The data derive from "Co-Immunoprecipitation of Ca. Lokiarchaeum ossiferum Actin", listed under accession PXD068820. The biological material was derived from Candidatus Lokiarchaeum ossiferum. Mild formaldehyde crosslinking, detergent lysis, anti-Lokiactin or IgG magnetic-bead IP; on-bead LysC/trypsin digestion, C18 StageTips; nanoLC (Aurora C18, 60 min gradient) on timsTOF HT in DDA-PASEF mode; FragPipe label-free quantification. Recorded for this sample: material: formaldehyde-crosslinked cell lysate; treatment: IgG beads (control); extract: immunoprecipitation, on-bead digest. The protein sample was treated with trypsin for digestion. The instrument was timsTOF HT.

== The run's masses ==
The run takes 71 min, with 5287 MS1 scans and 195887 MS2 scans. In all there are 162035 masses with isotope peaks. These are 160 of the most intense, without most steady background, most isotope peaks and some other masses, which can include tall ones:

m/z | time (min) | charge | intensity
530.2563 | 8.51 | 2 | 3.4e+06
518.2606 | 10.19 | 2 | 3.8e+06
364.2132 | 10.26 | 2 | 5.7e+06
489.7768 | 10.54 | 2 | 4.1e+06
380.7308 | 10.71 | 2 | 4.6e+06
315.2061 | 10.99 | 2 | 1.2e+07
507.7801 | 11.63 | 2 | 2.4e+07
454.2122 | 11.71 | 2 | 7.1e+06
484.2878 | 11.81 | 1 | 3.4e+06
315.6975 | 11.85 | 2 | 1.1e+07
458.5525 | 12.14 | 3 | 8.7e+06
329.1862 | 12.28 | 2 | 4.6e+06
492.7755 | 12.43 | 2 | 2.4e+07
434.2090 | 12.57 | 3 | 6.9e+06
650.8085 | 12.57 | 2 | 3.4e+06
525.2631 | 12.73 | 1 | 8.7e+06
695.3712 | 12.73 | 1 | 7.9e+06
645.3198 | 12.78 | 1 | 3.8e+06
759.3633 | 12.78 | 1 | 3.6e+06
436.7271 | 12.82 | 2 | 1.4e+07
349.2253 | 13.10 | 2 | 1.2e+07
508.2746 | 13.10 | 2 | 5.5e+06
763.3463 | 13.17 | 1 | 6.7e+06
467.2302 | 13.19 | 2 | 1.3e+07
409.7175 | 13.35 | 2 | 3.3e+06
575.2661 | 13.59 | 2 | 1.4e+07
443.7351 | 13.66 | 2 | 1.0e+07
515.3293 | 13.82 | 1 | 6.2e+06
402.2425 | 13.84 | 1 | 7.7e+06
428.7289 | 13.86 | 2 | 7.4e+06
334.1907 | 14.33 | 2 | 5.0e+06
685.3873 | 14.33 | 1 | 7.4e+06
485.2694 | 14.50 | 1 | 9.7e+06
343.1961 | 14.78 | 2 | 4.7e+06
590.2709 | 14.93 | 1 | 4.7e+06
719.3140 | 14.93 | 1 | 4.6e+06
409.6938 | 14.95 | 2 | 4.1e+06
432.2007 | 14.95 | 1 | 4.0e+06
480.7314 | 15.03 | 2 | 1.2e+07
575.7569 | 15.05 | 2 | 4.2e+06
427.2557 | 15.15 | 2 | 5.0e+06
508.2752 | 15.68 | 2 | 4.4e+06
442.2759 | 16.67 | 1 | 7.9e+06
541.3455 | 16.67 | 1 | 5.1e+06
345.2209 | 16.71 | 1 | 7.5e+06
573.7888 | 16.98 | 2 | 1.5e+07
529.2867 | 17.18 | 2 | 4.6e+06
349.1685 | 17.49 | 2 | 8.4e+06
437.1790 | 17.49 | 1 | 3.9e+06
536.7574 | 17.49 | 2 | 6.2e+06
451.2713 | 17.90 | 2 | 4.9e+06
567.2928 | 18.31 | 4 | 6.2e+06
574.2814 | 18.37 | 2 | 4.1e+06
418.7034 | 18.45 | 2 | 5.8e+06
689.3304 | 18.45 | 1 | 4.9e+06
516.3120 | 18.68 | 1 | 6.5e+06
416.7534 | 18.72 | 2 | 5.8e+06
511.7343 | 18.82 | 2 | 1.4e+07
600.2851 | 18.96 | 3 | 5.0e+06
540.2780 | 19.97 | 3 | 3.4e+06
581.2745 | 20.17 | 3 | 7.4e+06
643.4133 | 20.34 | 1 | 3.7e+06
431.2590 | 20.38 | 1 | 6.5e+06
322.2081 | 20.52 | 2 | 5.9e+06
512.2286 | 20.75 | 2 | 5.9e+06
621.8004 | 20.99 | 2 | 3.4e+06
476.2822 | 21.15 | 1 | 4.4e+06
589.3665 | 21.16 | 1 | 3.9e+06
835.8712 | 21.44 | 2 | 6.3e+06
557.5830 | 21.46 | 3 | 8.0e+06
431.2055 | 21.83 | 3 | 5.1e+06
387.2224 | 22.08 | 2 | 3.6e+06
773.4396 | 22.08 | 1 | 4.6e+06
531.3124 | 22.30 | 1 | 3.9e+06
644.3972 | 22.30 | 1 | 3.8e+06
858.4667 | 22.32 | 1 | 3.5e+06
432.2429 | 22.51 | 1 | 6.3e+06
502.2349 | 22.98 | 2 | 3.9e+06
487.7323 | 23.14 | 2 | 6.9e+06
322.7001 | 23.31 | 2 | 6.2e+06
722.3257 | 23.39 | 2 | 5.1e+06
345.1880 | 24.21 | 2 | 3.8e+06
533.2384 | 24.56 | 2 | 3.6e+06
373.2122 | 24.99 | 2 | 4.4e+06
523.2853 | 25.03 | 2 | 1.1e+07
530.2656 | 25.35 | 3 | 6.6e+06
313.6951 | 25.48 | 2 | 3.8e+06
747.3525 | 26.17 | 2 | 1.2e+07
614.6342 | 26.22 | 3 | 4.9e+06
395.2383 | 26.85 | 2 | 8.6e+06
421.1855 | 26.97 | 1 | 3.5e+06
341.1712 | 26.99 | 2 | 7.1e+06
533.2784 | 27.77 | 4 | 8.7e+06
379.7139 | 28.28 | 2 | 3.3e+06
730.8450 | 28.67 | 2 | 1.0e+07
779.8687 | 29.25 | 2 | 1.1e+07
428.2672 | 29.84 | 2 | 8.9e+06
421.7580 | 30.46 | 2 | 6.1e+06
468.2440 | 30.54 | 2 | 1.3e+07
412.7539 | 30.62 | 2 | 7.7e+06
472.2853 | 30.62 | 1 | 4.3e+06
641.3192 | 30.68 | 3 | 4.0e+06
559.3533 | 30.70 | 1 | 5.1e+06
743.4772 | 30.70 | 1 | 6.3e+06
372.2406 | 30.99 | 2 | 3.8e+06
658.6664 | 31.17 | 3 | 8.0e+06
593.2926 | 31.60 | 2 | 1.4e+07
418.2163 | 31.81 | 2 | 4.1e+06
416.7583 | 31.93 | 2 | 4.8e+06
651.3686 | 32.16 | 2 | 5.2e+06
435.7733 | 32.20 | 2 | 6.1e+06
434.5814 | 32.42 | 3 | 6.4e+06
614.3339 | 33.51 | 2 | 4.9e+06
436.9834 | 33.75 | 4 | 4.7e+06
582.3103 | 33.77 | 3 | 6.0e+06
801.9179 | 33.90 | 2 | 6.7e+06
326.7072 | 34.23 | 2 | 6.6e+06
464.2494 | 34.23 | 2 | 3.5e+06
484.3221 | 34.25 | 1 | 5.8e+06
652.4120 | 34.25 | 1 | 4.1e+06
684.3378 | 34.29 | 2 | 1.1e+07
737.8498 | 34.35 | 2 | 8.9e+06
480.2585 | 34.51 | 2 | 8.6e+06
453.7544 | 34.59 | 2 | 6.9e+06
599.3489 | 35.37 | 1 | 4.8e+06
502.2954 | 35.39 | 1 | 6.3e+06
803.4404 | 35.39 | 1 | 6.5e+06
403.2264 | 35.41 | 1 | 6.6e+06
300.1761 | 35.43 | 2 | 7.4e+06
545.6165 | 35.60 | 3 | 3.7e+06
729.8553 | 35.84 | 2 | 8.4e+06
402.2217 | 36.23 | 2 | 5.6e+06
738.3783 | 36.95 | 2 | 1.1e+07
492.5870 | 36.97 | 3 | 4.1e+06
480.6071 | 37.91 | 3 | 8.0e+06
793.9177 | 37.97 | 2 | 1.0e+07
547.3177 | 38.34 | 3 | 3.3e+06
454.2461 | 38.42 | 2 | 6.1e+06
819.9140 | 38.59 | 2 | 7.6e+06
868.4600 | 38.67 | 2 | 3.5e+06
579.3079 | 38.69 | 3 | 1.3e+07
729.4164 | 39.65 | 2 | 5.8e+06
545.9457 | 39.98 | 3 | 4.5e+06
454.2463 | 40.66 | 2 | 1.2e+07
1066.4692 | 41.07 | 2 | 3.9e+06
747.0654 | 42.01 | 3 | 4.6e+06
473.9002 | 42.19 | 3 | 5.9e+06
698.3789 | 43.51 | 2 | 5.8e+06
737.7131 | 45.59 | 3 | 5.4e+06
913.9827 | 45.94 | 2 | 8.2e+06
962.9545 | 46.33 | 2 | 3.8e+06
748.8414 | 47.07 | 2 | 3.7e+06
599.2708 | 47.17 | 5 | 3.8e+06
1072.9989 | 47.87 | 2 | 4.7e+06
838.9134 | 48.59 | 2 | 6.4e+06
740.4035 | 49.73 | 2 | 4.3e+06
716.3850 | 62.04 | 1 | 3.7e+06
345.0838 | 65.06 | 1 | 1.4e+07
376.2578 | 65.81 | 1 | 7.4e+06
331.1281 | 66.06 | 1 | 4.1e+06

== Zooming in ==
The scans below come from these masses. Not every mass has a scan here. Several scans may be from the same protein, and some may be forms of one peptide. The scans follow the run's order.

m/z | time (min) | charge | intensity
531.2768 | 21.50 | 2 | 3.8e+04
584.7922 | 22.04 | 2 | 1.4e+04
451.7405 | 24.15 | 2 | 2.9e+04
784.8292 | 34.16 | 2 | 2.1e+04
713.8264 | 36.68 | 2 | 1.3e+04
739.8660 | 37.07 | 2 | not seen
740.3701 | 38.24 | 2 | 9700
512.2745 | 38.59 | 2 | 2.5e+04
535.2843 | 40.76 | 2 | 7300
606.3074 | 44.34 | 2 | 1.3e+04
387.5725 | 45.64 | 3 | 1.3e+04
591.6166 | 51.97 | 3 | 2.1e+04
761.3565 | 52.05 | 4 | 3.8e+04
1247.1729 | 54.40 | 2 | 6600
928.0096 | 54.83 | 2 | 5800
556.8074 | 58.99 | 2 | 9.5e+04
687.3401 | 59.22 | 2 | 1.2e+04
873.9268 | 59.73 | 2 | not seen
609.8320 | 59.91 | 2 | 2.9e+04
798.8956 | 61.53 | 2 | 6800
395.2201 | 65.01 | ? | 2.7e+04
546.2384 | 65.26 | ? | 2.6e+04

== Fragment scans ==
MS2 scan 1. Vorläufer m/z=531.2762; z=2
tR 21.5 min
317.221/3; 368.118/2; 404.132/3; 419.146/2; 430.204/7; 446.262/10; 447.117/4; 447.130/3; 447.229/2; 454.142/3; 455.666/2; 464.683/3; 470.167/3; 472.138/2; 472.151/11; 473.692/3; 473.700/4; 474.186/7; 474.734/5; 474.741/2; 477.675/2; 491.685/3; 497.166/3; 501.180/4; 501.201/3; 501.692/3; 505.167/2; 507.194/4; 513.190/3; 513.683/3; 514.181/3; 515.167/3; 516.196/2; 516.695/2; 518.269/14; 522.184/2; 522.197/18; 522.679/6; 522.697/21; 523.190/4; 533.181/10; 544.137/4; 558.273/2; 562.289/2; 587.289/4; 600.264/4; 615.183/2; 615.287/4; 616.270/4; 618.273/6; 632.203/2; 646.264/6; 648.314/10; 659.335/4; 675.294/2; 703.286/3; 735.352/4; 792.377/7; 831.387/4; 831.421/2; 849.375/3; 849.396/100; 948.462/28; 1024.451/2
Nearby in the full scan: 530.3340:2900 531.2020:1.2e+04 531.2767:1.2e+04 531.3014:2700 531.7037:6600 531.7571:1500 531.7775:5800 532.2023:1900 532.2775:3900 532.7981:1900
Peptide: IVGGSSDEIGK
Assignment confidence: almost certain, 99%
Labelled peaks: y3 (317.221), y4 (446.262), y10 2+ (474.734), y6 (648.314), y7 (735.352), y8 (792.377), y9-H2O (831.387), y9 (849.396), y10 (948.462)

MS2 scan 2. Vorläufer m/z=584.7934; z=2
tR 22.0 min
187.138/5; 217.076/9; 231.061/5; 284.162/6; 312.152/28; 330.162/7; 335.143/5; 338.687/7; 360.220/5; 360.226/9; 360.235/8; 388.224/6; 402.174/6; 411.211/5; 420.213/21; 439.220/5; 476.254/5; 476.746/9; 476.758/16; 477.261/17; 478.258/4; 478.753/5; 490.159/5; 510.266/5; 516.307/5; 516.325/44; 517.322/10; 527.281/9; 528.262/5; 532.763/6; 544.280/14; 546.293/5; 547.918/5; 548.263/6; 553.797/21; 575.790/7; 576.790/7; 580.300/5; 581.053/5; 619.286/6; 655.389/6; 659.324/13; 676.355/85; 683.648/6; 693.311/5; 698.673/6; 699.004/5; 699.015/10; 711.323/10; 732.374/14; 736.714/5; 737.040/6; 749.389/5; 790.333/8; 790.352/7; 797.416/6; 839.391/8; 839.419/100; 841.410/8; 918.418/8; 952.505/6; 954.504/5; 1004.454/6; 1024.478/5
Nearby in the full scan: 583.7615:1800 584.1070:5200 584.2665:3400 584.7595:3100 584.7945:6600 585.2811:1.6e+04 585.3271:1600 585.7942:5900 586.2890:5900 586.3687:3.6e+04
Peptide: DTIYC(cam)GVGRK
Assignment confidence: almost certain, 99%
Labelled peaks: b3-H2O (312.152), b3 (330.162), y6 2+ (338.687), y3 (360.235), y7 2+ (420.213), y8 2+ (476.758), y8 2+ iso1 (477.261), y5 (516.325), y9 2+ (527.281), precursor-H2O 2+ (575.790), y6-NH3 (659.324), y6 (676.355), y7 (839.419), y8 (952.505), b9-H2O (1004.454)

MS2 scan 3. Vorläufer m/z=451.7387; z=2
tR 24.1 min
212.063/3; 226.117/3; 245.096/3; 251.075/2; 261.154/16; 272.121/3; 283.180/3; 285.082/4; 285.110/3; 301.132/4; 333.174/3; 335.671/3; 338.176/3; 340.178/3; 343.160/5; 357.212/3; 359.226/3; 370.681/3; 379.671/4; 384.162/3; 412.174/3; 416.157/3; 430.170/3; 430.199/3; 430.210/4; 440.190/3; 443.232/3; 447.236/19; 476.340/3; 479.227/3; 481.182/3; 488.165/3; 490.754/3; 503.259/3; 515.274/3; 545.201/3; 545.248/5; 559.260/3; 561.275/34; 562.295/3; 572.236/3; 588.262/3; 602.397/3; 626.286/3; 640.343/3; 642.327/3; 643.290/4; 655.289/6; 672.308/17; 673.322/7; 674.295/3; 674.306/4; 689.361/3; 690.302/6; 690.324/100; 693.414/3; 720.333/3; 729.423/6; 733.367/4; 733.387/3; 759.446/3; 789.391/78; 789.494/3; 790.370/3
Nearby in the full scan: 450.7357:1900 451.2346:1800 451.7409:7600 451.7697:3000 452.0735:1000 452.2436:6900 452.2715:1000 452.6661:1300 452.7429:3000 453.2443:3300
Peptide: IVENWNK
Assignment confidence: highly likely, 90%
Labelled peaks: y2 (261.154), int(NW) (301.132), int(VEN) (343.160), int(ENW) (430.170), y3-NH3 (430.210), precursor-NH3 2+ (443.232), y3 (447.236), y4 (561.275), b5 (642.327), y5-H2O (672.308), y5 (690.324), y6 (789.391)

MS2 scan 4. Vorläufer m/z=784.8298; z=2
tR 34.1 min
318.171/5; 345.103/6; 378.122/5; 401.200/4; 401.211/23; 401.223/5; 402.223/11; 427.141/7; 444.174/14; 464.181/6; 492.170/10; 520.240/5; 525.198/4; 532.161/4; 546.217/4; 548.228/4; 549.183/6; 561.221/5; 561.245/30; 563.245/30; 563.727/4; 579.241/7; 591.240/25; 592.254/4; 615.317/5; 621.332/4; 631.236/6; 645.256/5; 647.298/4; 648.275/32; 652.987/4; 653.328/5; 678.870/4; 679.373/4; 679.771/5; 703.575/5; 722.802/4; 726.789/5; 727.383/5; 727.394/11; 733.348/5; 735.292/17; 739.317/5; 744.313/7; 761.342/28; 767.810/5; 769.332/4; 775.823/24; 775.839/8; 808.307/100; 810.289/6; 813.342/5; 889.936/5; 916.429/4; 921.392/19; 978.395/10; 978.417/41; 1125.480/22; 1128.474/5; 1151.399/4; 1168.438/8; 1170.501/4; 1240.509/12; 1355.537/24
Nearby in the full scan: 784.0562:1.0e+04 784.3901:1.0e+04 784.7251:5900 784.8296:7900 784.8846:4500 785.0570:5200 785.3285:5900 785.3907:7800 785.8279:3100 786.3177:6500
Peptide: VNDDFGIC(cam)SC(cam)PER
Assignment confidence: almost certain, 99%
Labelled peaks: int(NDD) (345.103), y3 (401.211), b4-NH3 (427.141), b4 (444.174), int(NDDF) (492.170), y4 (561.245), y9 2+ (563.245), b5 (591.240), b6-NH3 (631.236), a7 (733.348), y12 2+ (735.292), b7-NH3 (744.313), b7 (761.342), precursor-H2O 2+ (775.823), y6 (808.307), y8 (978.417), y9 (1125.480), b10 (1168.438), y10 (1240.509), y11 (1355.537)

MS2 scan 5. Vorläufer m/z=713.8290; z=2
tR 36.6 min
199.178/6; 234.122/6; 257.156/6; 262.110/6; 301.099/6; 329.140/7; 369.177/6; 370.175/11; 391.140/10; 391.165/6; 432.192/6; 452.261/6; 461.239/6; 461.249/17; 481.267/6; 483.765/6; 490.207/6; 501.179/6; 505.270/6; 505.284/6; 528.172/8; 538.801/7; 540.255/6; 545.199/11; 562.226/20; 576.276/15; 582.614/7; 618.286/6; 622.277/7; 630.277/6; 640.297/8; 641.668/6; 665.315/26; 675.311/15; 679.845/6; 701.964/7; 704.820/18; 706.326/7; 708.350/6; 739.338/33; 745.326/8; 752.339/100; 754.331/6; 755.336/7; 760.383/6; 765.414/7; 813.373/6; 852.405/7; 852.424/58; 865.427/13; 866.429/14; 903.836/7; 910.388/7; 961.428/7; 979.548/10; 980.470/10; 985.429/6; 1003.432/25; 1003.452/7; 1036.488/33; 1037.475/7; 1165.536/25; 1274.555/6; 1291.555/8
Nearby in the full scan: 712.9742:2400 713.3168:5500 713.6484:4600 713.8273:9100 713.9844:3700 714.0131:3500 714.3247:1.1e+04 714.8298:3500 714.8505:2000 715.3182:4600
Peptide: FNEGNISC(cam)INMK
Assignment confidence: almost certain, 99%
Labelled peaks: a2 (234.122), b3 (391.165), y4 (505.284), b5-NH3 (545.199), b5 (562.226), y11 2+ (640.297), y5 (665.315), b6 (675.311), precursor-H2O 2+ (704.820), b7-NH3 (745.326), y6 (752.339), y7 (865.427), y7 iso1 (866.429), y9 (1036.488), y10 (1165.536)

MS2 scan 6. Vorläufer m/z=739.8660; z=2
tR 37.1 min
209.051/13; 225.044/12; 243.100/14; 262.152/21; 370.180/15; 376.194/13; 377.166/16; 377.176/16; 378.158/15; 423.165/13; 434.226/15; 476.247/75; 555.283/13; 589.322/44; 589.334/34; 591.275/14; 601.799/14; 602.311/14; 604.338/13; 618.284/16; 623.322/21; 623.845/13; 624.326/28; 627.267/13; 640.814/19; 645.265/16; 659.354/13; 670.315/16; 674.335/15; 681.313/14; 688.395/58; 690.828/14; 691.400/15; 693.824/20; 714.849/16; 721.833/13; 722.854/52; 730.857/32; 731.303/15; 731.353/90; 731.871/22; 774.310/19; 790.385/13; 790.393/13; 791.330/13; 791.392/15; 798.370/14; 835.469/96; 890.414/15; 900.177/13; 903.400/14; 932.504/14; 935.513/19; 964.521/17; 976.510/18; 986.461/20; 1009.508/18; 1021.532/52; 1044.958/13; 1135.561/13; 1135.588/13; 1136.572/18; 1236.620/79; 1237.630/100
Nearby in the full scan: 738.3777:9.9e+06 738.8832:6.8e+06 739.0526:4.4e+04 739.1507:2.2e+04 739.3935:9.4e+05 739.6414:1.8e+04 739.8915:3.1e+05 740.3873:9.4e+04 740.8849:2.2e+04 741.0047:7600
Peptide: NQTNGEFVIVDSR
Assignment confidence: almost certain, 99%
Labelled peaks: y2 (262.152), y3 (377.176), y4 (476.247), y5 (589.334), y12-NH3 2+ (674.335), y6 (688.395), precursor-H2O 2+ (730.857), precursor-NH3 2+ (731.353), b7-NH3 (774.310), b7 (791.330), y7 (835.469), b8 (890.414), y8 (964.521), b9-NH3 (986.461), y9 (1021.532), y10 (1135.561), y11 (1236.620), y11 iso1 (1237.630)

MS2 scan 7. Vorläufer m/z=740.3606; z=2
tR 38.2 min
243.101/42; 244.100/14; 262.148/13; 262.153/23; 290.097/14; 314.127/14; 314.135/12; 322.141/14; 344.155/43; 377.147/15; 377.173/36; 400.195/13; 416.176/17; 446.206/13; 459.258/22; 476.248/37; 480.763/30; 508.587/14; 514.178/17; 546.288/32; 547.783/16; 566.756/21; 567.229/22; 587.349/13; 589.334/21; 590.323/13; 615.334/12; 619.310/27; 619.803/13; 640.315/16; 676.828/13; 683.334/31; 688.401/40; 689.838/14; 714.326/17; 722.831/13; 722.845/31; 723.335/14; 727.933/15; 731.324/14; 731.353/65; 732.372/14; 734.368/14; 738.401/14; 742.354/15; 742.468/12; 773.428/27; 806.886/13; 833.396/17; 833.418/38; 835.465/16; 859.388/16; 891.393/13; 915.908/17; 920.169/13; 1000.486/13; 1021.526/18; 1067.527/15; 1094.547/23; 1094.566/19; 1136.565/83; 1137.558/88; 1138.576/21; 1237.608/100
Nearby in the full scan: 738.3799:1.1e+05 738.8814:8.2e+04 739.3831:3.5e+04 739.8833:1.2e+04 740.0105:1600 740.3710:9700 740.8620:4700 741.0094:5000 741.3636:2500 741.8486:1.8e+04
Relative to scan 6, this peptide measures about 0.99 Da heavier. The peaks in common include that scan's y2, y3, y4, y5, y6, y7 and y9. Shifted by that mass: that scan's b8 to 891.393, y10 to 1136.565, y11 to 1237.608.
Peptide: NQTN(deam)GEFVIVDSR
Assignment confidence: almost certain, 99%
Labelled peaks: y2 (262.153), b3 (344.155), y3 (377.173), y4 (476.248), y5 (589.334), y11 2+ (619.310), y12 2+ (683.334), y6 (688.401), precursor-H2O 2+ (731.353), y7 (835.465), b8 (891.393), y9 (1021.526), y10 (1136.565), y11 (1237.608)

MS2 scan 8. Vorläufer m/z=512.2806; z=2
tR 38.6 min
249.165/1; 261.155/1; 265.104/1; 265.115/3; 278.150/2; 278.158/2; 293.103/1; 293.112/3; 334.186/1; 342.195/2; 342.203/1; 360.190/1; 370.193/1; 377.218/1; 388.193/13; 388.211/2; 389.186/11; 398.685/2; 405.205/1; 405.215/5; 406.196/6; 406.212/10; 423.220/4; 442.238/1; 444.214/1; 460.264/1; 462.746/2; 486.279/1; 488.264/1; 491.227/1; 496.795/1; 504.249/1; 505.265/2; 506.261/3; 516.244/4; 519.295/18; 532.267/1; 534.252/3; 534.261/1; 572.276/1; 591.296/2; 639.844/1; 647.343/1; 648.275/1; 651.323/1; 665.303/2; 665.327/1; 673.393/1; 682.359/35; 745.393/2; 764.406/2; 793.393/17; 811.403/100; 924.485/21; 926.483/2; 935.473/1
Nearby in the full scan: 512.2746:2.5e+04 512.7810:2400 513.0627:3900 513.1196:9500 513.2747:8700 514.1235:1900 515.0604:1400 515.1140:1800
Peptide: VIEYLQMK
Assignment confidence: almost certain, 99%
Labelled peaks: y2 (278.150), int(EY) (293.112), b3 (342.203), y3-NH3 (389.186), int(YLQ) (405.215), int(IEY) (406.196), y3 (406.212), y7 2+ (462.746), b4 (505.265), y4 (519.295), int(EYLQ) (534.252), y5-NH3 (665.327), y5 (682.359), y6-H2O (793.393), y6 (811.403), y7 (924.485)

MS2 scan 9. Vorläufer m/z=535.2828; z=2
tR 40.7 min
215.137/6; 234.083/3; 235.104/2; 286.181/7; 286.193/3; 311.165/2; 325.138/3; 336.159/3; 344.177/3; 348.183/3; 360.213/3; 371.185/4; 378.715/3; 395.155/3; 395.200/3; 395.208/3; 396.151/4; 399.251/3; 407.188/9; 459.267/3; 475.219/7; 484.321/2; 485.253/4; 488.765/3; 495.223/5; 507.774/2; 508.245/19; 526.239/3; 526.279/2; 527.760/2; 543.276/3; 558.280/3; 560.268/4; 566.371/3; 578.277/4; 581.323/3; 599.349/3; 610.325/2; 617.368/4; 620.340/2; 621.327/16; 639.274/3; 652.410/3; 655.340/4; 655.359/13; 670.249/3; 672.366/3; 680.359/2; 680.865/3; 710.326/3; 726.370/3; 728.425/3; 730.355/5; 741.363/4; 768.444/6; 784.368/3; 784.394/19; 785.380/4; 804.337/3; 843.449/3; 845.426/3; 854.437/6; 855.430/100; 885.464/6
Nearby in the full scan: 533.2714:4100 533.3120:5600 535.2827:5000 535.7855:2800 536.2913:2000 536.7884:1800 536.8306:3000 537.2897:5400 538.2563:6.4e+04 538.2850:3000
Peptide: TLAYLTEMK
Assignment confidence: almost certain, 99%
Labelled peaks: b2 (215.137), b3 (286.181), y5 2+ (311.165), y3 (407.188), int(LTEM) (475.219), y4 (508.245), precursor-H2O 2+ (526.279), y5 (621.327), y6 (784.394), y7 (855.430)

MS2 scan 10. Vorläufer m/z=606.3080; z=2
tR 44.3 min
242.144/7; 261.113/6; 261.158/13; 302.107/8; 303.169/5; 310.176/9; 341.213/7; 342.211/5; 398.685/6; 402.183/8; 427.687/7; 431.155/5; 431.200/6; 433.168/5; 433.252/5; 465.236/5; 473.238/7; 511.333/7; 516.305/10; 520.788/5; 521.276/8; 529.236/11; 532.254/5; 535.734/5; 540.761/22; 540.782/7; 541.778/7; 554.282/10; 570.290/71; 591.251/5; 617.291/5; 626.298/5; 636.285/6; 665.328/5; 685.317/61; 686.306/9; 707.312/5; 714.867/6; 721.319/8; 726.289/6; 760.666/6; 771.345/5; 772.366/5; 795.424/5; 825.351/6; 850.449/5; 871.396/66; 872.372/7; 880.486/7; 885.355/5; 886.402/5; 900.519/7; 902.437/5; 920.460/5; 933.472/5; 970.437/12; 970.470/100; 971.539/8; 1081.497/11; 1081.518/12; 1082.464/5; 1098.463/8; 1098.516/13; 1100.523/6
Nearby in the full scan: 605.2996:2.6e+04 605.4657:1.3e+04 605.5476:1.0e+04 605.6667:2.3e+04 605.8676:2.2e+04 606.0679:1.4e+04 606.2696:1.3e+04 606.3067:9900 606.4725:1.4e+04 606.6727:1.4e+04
Peptide: IQVWDPYYK
Assignment confidence: almost certain, 99%
Labelled peaks: y2 (310.176), y6-NH3 2+ (427.687), y3 (473.238), int(QVWD) (529.236), y8-H2O 2+ (540.761), y4 (570.290), y5 (685.317), y6 (871.396), b7 (902.437), y7 (970.470), y8-NH3 (1081.497), y8 (1098.516)

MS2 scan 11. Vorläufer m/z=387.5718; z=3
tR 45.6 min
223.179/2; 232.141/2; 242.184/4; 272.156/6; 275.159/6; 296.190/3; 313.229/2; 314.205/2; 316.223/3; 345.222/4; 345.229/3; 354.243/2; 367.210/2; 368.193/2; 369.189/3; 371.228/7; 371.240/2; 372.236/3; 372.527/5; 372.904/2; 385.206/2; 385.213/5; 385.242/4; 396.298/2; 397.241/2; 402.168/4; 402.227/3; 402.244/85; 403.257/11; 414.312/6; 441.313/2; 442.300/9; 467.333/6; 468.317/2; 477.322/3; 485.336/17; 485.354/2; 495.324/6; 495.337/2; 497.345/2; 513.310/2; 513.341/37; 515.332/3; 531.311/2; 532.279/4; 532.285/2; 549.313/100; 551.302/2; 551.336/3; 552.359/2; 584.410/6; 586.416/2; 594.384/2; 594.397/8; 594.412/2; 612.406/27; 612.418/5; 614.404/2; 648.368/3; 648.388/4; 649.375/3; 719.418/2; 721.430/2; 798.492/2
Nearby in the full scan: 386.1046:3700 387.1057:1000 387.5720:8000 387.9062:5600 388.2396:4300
Peptide: KLTVAVFGLGR
Assignment confidence: highly likely, 90%
Labelled peaks: y2 (232.141), b2 (242.184), y5 2+ (275.159), int(LTV) (314.205), y3 (345.222), int(TVAV) (371.228), b7-H2O 2+ (371.240), y4-NH3 (385.213), int(LTVA) (385.242), y4 (402.244), b4 (442.300), b5-H2O (495.324), b5 (513.341), y5-NH3 (532.285), y5 (549.313), a6 (584.410), b6-H2O (594.397), b6 (612.406), y6 (648.388), y7 (719.418), b8-H2O (798.492)

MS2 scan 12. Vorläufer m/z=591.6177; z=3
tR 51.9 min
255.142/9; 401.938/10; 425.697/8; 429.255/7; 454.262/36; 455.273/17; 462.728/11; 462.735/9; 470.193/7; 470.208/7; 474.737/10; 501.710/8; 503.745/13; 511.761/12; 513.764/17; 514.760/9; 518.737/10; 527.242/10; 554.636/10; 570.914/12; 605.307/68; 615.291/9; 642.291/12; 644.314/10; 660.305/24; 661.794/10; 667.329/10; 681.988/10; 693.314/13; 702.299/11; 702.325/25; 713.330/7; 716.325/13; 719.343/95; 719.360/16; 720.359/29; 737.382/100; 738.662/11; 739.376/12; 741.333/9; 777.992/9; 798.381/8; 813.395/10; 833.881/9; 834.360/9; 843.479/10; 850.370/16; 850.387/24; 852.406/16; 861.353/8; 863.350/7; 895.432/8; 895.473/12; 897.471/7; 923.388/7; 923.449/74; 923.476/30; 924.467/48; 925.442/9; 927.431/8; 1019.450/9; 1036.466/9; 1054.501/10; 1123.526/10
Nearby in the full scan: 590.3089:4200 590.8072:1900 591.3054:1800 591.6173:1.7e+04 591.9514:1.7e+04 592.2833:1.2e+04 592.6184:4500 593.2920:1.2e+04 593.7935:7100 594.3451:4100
Peptide: KDPLPDAWMNDFAPR
Assignment confidence: highly likely, 90%
Labelled peaks: y2-NH3 (255.142), y7 2+ (425.697), b4 (454.262), y8 2+ (518.737), y5 (605.307), b11 2+ (642.291), y6-NH3 (702.325), y6 (719.343), b7-NH3 (720.359), b7 (737.382), y7 (850.387), y8-NH3 (1019.450), y8 (1036.466), b9 (1054.501)

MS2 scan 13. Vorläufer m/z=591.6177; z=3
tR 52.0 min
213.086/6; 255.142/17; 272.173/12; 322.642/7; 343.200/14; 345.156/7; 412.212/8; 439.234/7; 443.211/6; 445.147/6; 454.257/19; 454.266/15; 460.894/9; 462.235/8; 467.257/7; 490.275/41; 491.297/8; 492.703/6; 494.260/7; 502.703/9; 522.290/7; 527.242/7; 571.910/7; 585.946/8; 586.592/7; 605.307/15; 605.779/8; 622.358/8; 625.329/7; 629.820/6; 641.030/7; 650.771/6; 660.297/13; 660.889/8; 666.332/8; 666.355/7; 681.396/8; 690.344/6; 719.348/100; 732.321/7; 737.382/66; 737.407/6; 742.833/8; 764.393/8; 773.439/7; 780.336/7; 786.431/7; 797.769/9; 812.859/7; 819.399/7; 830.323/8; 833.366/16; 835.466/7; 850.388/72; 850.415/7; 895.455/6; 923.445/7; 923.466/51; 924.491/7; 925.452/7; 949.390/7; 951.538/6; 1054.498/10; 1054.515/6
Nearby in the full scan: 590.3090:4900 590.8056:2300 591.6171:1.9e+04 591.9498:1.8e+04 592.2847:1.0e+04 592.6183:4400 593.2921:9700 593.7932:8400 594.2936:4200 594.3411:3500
Same precursor as scan 12 and at about the same time. The peaks in common include scan 12's b4, b7, b9, y5, y6 and y7.
Peptide: KDPLPDAWMNDFAPR
Assignment confidence: almost certain, 99%
Labelled peaks: int(DP) (213.086), y2-NH3 (255.142), y2 (272.173), b4 (454.266), b8 2+ (462.235), y4 (490.275), int(PLPDA) (494.260), precursor-NH3 3+ (585.946), y5 (605.307), y11 2+ (660.297), b6 (666.355), y6 (719.348), b7 (737.382), b13-NH3 2+ (742.833), y7-NH3 (833.366), y7 (850.388), b8 (923.466), b9 (1054.498)

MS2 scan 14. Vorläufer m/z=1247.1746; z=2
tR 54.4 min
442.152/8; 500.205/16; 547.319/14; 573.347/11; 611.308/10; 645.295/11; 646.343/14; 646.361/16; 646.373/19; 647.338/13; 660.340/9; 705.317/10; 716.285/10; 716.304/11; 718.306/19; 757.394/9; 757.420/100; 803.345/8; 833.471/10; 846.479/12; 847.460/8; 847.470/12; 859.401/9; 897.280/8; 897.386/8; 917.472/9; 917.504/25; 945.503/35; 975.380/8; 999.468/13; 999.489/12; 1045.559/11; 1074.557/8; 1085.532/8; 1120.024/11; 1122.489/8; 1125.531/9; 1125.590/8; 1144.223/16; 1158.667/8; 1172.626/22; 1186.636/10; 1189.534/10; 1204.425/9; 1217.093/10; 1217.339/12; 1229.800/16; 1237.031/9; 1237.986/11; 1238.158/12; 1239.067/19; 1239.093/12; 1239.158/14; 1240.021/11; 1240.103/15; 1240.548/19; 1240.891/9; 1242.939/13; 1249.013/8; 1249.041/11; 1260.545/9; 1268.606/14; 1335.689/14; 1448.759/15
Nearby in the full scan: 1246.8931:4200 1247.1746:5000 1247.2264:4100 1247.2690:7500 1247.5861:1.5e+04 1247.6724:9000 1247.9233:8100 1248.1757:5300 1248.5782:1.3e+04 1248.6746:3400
Peptide: LYQQISLAQIYQVSTPGTANAVK
Assignment confidence: highly likely, 90%
Labelled peaks: b5 (646.361), y8 (757.420), b7 (846.479), b8 (917.504), y10 (945.503), b9 (1045.559), b10 (1158.667), y12 (1172.626), precursor-H2O 2+ (1238.158), y13 (1335.689), y14 (1448.759)

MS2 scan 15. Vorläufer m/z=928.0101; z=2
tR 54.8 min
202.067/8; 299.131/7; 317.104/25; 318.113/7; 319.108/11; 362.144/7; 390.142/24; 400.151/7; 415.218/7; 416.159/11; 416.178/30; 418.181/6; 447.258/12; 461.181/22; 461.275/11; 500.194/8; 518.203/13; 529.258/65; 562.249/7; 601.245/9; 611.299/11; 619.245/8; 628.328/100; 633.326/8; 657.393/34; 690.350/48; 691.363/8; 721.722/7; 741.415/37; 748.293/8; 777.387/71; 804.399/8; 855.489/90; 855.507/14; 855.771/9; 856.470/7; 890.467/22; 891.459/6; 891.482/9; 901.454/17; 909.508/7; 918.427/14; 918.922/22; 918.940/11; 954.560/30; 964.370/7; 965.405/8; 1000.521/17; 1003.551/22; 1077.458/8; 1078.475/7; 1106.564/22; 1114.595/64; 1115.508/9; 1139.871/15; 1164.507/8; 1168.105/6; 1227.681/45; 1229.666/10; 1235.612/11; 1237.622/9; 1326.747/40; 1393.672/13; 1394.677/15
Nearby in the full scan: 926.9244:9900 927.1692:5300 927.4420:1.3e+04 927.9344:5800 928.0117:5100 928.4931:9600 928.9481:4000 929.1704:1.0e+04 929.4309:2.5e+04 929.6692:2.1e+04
Peptide: NSDVIVIC(cam)VPTPVSINK
Assignment confidence: almost certain, 99%
Labelled peaks: b3 (317.104), int(SDVI) (415.218), b4 (416.178), y4 (461.275), b5 (529.258), b6-NH3 (611.299), b6 (628.328), y6 (657.393), b7 (741.415), y8 (855.489), b8 (901.454), y9 (954.560), b9 (1000.521), y10 (1114.595), y11 (1227.681), y12 (1326.747)

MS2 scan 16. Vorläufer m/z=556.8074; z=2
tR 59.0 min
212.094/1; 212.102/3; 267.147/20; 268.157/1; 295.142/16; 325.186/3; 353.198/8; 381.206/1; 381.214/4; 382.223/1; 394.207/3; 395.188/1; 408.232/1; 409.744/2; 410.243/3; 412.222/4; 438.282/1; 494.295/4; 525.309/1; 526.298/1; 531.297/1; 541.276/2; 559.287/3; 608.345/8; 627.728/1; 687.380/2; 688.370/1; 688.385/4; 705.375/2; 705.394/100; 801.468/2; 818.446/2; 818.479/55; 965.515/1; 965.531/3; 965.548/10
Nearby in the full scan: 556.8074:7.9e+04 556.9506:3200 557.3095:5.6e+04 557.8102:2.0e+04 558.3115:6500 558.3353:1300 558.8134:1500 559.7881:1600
Peptide: FFLPNISFK
Assignment confidence: almost certain, 99%
Labelled peaks: int(PN) (212.102), a2 (267.147), b2 (295.142), int(LPN) (325.186), y6 2+ (353.198), y3 (381.214), b3 (408.232), y7 2+ (409.744), int(PNIS) (412.222), y4 (494.295), int(PNISF) (559.287), y5 (608.345), y6-H2O (687.380), y6-NH3 (688.370), y6 (705.394), y7 (818.479), y8 (965.548)

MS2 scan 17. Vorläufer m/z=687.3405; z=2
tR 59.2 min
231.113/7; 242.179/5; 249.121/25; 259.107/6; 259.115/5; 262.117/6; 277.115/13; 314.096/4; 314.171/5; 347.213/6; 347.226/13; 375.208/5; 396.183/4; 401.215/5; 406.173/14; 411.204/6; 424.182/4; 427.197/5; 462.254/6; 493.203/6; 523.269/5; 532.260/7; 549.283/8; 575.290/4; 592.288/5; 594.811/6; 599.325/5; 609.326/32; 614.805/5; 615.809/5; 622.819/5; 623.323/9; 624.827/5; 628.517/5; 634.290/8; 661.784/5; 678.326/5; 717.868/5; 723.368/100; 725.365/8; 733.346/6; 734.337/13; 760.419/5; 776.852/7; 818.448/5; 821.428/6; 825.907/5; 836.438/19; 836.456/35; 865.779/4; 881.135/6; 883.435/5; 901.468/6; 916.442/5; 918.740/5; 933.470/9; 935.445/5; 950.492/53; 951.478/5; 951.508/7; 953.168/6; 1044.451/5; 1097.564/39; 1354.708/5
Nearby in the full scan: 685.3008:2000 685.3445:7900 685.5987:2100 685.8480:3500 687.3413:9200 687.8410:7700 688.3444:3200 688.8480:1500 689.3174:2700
Peptide: EFFNLNFDSLK
Assignment confidence: almost certain, 99%
Labelled peaks: a2 (249.121), b2-H2O (259.107), int(FN) (262.117), b2 (277.115), y3 (347.226), b3-H2O (406.173), b3 (424.182), y4 (462.254), y9 2+ (549.283), y5-NH3 (592.288), y5 (609.326), y10 2+ (622.819), b5-NH3 (634.290), precursor-H2O 2+ (678.326), y6 (723.368), y7-H2O (818.448), y7 (836.456), y8-NH3 (933.470), y8 (950.492), y9 (1097.564)

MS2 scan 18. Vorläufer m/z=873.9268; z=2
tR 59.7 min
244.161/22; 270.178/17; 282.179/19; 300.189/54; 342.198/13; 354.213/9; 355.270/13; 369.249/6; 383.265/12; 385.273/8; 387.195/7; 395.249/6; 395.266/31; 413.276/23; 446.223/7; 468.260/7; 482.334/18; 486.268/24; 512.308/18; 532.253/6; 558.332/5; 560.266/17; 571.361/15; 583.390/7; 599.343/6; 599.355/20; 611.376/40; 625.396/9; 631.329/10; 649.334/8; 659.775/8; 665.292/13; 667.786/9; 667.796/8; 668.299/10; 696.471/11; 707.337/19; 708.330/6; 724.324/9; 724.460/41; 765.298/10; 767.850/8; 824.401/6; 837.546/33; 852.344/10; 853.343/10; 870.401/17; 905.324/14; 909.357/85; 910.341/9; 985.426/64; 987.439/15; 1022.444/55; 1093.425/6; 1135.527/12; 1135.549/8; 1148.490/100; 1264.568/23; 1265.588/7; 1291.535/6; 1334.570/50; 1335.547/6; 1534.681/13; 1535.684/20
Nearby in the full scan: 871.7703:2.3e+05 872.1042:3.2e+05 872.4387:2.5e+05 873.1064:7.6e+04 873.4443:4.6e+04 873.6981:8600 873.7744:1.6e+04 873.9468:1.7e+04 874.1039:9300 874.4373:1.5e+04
Peptide: VISLWYDYFNSDPK
Assignment confidence: almost certain, 99%
Labelled peaks: y2 (244.161), b3-H2O (282.179), b3 (300.189), b4-H2O (395.266), b4 (413.276), y4 (446.223), y5 (560.266), a5 (571.361), b5 (599.355), y10 2+ (667.786), y6 (707.337), y11 2+ (724.324), y12 2+ (767.850), y13 2+ (824.401), y7 (870.401), y8 (985.426), y9 (1148.490), y10 (1334.570), y12 (1534.681), y12 iso1 (1535.684)

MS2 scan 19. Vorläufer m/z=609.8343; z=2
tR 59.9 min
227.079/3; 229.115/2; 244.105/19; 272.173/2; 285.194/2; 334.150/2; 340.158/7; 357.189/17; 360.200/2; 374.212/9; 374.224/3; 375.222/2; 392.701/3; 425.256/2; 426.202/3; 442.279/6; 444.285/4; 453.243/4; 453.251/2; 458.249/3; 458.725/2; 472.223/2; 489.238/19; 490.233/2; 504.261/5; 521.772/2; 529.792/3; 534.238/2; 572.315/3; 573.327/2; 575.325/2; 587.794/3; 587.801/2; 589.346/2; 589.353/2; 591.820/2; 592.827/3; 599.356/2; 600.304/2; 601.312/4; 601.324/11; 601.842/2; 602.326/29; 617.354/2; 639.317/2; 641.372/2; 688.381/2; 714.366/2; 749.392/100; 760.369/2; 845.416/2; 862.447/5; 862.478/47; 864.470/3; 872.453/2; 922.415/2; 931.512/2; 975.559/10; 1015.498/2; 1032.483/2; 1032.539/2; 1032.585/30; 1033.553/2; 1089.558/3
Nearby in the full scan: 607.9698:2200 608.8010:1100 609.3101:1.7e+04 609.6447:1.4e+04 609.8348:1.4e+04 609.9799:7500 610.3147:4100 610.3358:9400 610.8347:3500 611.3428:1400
Peptide: WGLIFIDAGAR
Assignment confidence: almost certain, 99%
Labelled peaks: int(ID) (229.115), b2 (244.105), b3 (357.189), y4 (374.212), y5-NH3 (472.223), y5 (489.238), a5 (589.346), precursor-NH3 2+ (601.324), y6 (602.326), b5 (617.354), y7 (749.392), y8 (862.478), y9 (975.559), y10 (1032.585)

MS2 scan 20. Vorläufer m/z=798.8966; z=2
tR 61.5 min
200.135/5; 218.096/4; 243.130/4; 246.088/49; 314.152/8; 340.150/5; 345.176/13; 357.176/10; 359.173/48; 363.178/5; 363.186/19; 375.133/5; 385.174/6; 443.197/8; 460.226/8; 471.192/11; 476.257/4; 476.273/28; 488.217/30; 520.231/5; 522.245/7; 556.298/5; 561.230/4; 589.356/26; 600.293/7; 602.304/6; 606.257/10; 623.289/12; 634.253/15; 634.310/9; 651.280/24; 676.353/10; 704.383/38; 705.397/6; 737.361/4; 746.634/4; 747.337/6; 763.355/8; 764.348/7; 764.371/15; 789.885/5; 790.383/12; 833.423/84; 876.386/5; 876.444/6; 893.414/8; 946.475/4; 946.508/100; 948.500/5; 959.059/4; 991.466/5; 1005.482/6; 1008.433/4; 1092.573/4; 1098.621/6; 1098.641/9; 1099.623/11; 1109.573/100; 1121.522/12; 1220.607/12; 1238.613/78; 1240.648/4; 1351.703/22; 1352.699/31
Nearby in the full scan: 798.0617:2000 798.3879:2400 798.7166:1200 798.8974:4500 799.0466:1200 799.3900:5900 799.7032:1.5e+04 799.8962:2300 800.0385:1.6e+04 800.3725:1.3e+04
Peptide: MNIEYLEDIIESK
Assignment confidence: almost certain, 99%
Labelled peaks: a2 (218.096), b2 (246.088), y3-H2O (345.176), int(NIE) (357.176), b3 (359.173), y3 (363.186), a4 (460.226), b4-NH3 (471.192), y4 (476.273), b4 (488.217), y5 (589.356), a5 (623.289), b5-NH3 (634.253), b5 (651.280), y11 2+ (676.353), y6 (704.383), b6-NH3 (747.337), b6 (764.371), precursor-H2O 2+ (789.885), precursor-NH3 2+ (790.383), y7 (833.423), b7-NH3 (876.386), b7 (893.414), y8 (946.508), b8 (1008.433), y9 (1109.573), b9 (1121.522), y10-H2O (1220.607), y10 (1238.613), y11 (1351.703), y11 iso1 (1352.699)

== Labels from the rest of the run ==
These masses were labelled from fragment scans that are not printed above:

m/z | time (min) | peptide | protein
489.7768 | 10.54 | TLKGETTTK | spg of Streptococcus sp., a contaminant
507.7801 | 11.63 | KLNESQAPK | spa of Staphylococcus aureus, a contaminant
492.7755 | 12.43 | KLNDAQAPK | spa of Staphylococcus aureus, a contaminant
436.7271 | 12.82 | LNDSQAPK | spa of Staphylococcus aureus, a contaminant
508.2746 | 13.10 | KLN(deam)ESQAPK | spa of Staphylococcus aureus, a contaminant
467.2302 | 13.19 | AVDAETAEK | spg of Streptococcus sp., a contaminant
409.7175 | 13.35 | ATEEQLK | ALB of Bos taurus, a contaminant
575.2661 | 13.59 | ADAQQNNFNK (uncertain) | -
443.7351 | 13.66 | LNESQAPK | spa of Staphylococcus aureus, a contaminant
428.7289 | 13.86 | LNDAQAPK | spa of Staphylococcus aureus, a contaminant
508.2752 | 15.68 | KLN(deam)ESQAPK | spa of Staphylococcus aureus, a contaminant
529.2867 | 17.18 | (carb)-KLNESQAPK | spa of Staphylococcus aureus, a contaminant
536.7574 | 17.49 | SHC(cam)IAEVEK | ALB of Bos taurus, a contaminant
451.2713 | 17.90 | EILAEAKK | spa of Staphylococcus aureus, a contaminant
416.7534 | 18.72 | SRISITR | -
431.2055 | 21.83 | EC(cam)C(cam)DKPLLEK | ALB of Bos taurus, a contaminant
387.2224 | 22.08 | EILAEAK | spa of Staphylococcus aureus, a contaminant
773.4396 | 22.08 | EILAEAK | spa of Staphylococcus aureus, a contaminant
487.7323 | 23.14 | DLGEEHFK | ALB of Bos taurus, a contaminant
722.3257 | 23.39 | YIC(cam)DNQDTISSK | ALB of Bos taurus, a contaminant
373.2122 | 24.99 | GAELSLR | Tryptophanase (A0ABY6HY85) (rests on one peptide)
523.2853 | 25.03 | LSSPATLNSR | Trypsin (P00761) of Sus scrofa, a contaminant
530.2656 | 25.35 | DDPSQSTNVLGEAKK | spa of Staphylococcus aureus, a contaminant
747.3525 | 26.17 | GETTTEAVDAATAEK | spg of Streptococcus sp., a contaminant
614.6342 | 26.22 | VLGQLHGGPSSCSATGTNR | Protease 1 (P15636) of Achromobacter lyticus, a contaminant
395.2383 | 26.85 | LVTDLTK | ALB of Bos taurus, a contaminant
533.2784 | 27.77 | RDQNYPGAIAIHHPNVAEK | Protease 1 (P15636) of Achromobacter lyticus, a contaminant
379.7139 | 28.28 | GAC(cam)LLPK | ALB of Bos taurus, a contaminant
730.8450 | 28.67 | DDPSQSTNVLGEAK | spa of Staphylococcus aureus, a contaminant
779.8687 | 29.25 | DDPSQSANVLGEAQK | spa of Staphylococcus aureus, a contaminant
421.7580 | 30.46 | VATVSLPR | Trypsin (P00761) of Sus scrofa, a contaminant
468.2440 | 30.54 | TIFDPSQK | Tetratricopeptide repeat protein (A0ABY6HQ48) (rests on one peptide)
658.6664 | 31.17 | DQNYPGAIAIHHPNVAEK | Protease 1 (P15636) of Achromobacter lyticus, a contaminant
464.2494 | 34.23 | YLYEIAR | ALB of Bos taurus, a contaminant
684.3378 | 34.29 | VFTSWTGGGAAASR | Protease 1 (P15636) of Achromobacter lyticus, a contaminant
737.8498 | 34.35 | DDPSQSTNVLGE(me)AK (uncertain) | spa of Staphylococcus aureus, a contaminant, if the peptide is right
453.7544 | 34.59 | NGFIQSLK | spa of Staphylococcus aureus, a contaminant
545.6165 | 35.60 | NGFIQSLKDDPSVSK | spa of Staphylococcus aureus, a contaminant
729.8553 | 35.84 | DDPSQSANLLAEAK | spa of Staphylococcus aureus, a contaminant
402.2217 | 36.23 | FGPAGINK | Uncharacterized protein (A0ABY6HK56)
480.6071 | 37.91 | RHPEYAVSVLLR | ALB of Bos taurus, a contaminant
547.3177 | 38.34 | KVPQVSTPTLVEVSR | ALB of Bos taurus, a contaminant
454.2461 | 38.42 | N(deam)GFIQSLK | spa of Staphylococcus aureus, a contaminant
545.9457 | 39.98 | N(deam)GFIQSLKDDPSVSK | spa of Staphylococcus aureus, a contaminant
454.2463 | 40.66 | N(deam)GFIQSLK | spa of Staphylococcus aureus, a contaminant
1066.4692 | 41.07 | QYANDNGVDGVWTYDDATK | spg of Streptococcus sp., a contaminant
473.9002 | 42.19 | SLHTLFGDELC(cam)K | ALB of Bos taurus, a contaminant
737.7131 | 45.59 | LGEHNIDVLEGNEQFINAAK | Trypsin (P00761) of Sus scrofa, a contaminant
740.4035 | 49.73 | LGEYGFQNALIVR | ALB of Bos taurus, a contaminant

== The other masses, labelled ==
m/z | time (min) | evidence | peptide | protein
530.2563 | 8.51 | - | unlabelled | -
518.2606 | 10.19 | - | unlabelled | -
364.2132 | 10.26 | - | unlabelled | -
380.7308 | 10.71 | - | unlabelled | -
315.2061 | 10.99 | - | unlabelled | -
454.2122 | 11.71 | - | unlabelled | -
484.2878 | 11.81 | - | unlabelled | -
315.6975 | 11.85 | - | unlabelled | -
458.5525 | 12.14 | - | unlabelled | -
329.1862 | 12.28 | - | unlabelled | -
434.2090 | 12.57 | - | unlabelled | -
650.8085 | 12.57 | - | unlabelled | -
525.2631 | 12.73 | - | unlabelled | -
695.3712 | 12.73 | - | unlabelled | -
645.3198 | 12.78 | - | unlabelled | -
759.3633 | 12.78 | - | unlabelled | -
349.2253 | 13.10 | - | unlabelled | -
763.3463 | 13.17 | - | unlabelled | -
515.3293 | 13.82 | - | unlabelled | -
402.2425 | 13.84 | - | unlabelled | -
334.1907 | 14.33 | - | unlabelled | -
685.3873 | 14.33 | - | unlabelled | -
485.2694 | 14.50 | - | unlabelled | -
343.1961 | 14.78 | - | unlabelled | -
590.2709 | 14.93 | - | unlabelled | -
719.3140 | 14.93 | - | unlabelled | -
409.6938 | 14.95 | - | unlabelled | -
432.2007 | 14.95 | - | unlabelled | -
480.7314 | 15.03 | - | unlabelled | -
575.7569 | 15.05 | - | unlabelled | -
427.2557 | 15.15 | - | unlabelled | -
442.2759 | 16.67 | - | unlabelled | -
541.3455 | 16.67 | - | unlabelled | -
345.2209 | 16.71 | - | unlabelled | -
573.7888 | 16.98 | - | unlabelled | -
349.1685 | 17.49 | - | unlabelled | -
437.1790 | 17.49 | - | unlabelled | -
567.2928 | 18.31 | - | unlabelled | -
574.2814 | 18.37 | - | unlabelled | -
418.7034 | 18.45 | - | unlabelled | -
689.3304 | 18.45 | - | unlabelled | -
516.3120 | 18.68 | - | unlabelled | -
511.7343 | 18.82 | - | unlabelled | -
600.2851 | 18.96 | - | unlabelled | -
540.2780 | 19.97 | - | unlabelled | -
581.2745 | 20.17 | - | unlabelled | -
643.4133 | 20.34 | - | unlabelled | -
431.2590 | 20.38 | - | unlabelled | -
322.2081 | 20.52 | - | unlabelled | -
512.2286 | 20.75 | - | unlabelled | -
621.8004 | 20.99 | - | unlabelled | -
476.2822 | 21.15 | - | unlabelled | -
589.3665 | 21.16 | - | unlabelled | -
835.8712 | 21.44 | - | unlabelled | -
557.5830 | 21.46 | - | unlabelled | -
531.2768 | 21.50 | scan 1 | IVGGSSDEIGK | UDP-N-acetyl-D-mannosamine dehydrogenase (A0ABY6HWZ4)
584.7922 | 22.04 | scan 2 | DTIYC(cam)GVGRK | UDP-N-acetyl-D-mannosamine dehydrogenase (A0ABY6HWZ4)
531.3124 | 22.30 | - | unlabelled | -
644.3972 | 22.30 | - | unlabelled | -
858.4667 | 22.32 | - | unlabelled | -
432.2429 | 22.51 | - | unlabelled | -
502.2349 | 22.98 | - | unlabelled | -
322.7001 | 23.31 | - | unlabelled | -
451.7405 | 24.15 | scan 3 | IVENWNK | UDP-N-acetyl-D-mannosamine dehydrogenase (A0ABY6HWZ4)
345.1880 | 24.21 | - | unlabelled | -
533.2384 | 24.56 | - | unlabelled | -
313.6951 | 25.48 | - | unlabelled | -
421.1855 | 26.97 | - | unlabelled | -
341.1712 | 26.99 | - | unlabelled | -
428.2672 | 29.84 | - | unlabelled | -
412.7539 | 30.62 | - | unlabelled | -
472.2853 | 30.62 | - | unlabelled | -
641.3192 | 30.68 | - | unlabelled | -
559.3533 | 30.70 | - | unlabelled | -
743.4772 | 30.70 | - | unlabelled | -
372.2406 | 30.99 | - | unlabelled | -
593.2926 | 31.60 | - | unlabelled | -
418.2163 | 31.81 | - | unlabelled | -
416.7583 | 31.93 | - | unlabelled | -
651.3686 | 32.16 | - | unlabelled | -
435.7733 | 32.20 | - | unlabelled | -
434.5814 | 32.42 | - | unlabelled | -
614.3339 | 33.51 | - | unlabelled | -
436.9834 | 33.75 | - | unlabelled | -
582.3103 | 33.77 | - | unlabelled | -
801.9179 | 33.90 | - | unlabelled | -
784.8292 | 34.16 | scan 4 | VNDDFGIC(cam)SC(cam)PER | UDP-N-acetyl-D-mannosamine dehydrogenase (A0ABY6HWZ4)
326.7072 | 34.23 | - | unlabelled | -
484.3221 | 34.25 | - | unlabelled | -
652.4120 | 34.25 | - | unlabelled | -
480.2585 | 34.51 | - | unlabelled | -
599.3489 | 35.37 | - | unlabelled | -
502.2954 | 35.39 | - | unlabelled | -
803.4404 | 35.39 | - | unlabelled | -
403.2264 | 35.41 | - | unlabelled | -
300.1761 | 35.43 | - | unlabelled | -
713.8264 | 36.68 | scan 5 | FNEGNISC(cam)INMK | Metallo-beta-lactamase domain-containing protein (A0ABY6HPD5)
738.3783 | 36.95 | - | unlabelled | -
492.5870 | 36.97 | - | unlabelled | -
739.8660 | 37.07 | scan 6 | NQTNGEFVIVDSR | UDP-N-acetyl-D-mannosamine dehydrogenase (A0ABY6HWZ4)
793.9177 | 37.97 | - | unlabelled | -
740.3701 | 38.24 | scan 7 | NQTN(deam)GEFVIVDSR | UDP-N-acetyl-D-mannosamine dehydrogenase (A0ABY6HWZ4)
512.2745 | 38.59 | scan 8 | VIEYLQMK | UDP-N-acetyl-D-mannosamine dehydrogenase (A0ABY6HWZ4)
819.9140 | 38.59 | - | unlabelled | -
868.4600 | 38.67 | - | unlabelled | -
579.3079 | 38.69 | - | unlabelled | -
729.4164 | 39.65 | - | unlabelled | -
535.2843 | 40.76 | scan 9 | TLAYLTEMK | Metallo-beta-lactamase domain-containing protein (A0ABY6HPD5)
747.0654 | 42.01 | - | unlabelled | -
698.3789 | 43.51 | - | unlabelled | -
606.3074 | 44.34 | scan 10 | IQVWDPYYK | UDP-N-acetyl-D-mannosamine dehydrogenase (A0ABY6HWZ4)
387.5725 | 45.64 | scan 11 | KLTVAVFGLGR | UDP-N-acetyl-D-mannosamine dehydrogenase (A0ABY6HWZ4)
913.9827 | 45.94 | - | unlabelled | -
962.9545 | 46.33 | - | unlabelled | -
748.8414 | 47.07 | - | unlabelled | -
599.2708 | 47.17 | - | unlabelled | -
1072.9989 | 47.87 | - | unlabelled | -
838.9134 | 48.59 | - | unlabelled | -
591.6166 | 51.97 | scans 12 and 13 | KDPLPDAWMNDFAPR | Metallo-beta-lactamase domain-containing protein (A0ABY6HPD5)
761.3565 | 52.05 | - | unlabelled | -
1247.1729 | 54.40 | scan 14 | LYQQISLAQIYQVSTPGTANAVK | UDP-N-acetyl-D-mannosamine dehydrogenase (A0ABY6HWZ4)
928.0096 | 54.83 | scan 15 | NSDVIVIC(cam)VPTPVSINK | UDP-N-acetyl-D-mannosamine dehydrogenase (A0ABY6HWZ4)
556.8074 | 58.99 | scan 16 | FFLPNISFK | Metallo-beta-lactamase domain-containing protein (A0ABY6HPD5)
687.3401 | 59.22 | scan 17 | EFFNLNFDSLK | UDP-N-acetyl-D-mannosamine dehydrogenase (A0ABY6HWZ4)
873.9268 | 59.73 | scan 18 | VISLWYDYFNSDPK | Metallo-beta-lactamase domain-containing protein (A0ABY6HPD5)
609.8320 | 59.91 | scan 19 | WGLIFIDAGAR | Metallo-beta-lactamase domain-containing protein (A0ABY6HPD5)
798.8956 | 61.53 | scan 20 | MNIEYLEDIIESK | UDP-N-acetyl-D-mannosamine dehydrogenase (A0ABY6HWZ4)
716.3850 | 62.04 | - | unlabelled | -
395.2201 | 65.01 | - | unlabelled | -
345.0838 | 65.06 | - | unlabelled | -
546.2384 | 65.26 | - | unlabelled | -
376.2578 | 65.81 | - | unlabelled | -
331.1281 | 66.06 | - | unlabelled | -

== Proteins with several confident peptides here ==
- Scans 1, 2, 3, 4, 6, 7, 8, 10, 11, 14, 15, 17 and 20: 12 peptides of UDP-N-acetyl-D-mannosamine dehydrogenase (NEF87_004315, A0ABY6HWZ4). These scans cover residues 1-24, 90-106, 157-169, 175-181, 185-195, 200-222, 354-361, 365-373, 404-427 and 438-447 of its 451 residues.
- Scans 5, 9, 12, 13, 16, 18 and 19: 6 peptides of Metallo-beta-lactamase domain-containing protein (NEF87_001675, A0ABY6HPD5). These scans cover residues 25-47, 129-143, 149-157, 252-260 and 297-310 of its 312 residues.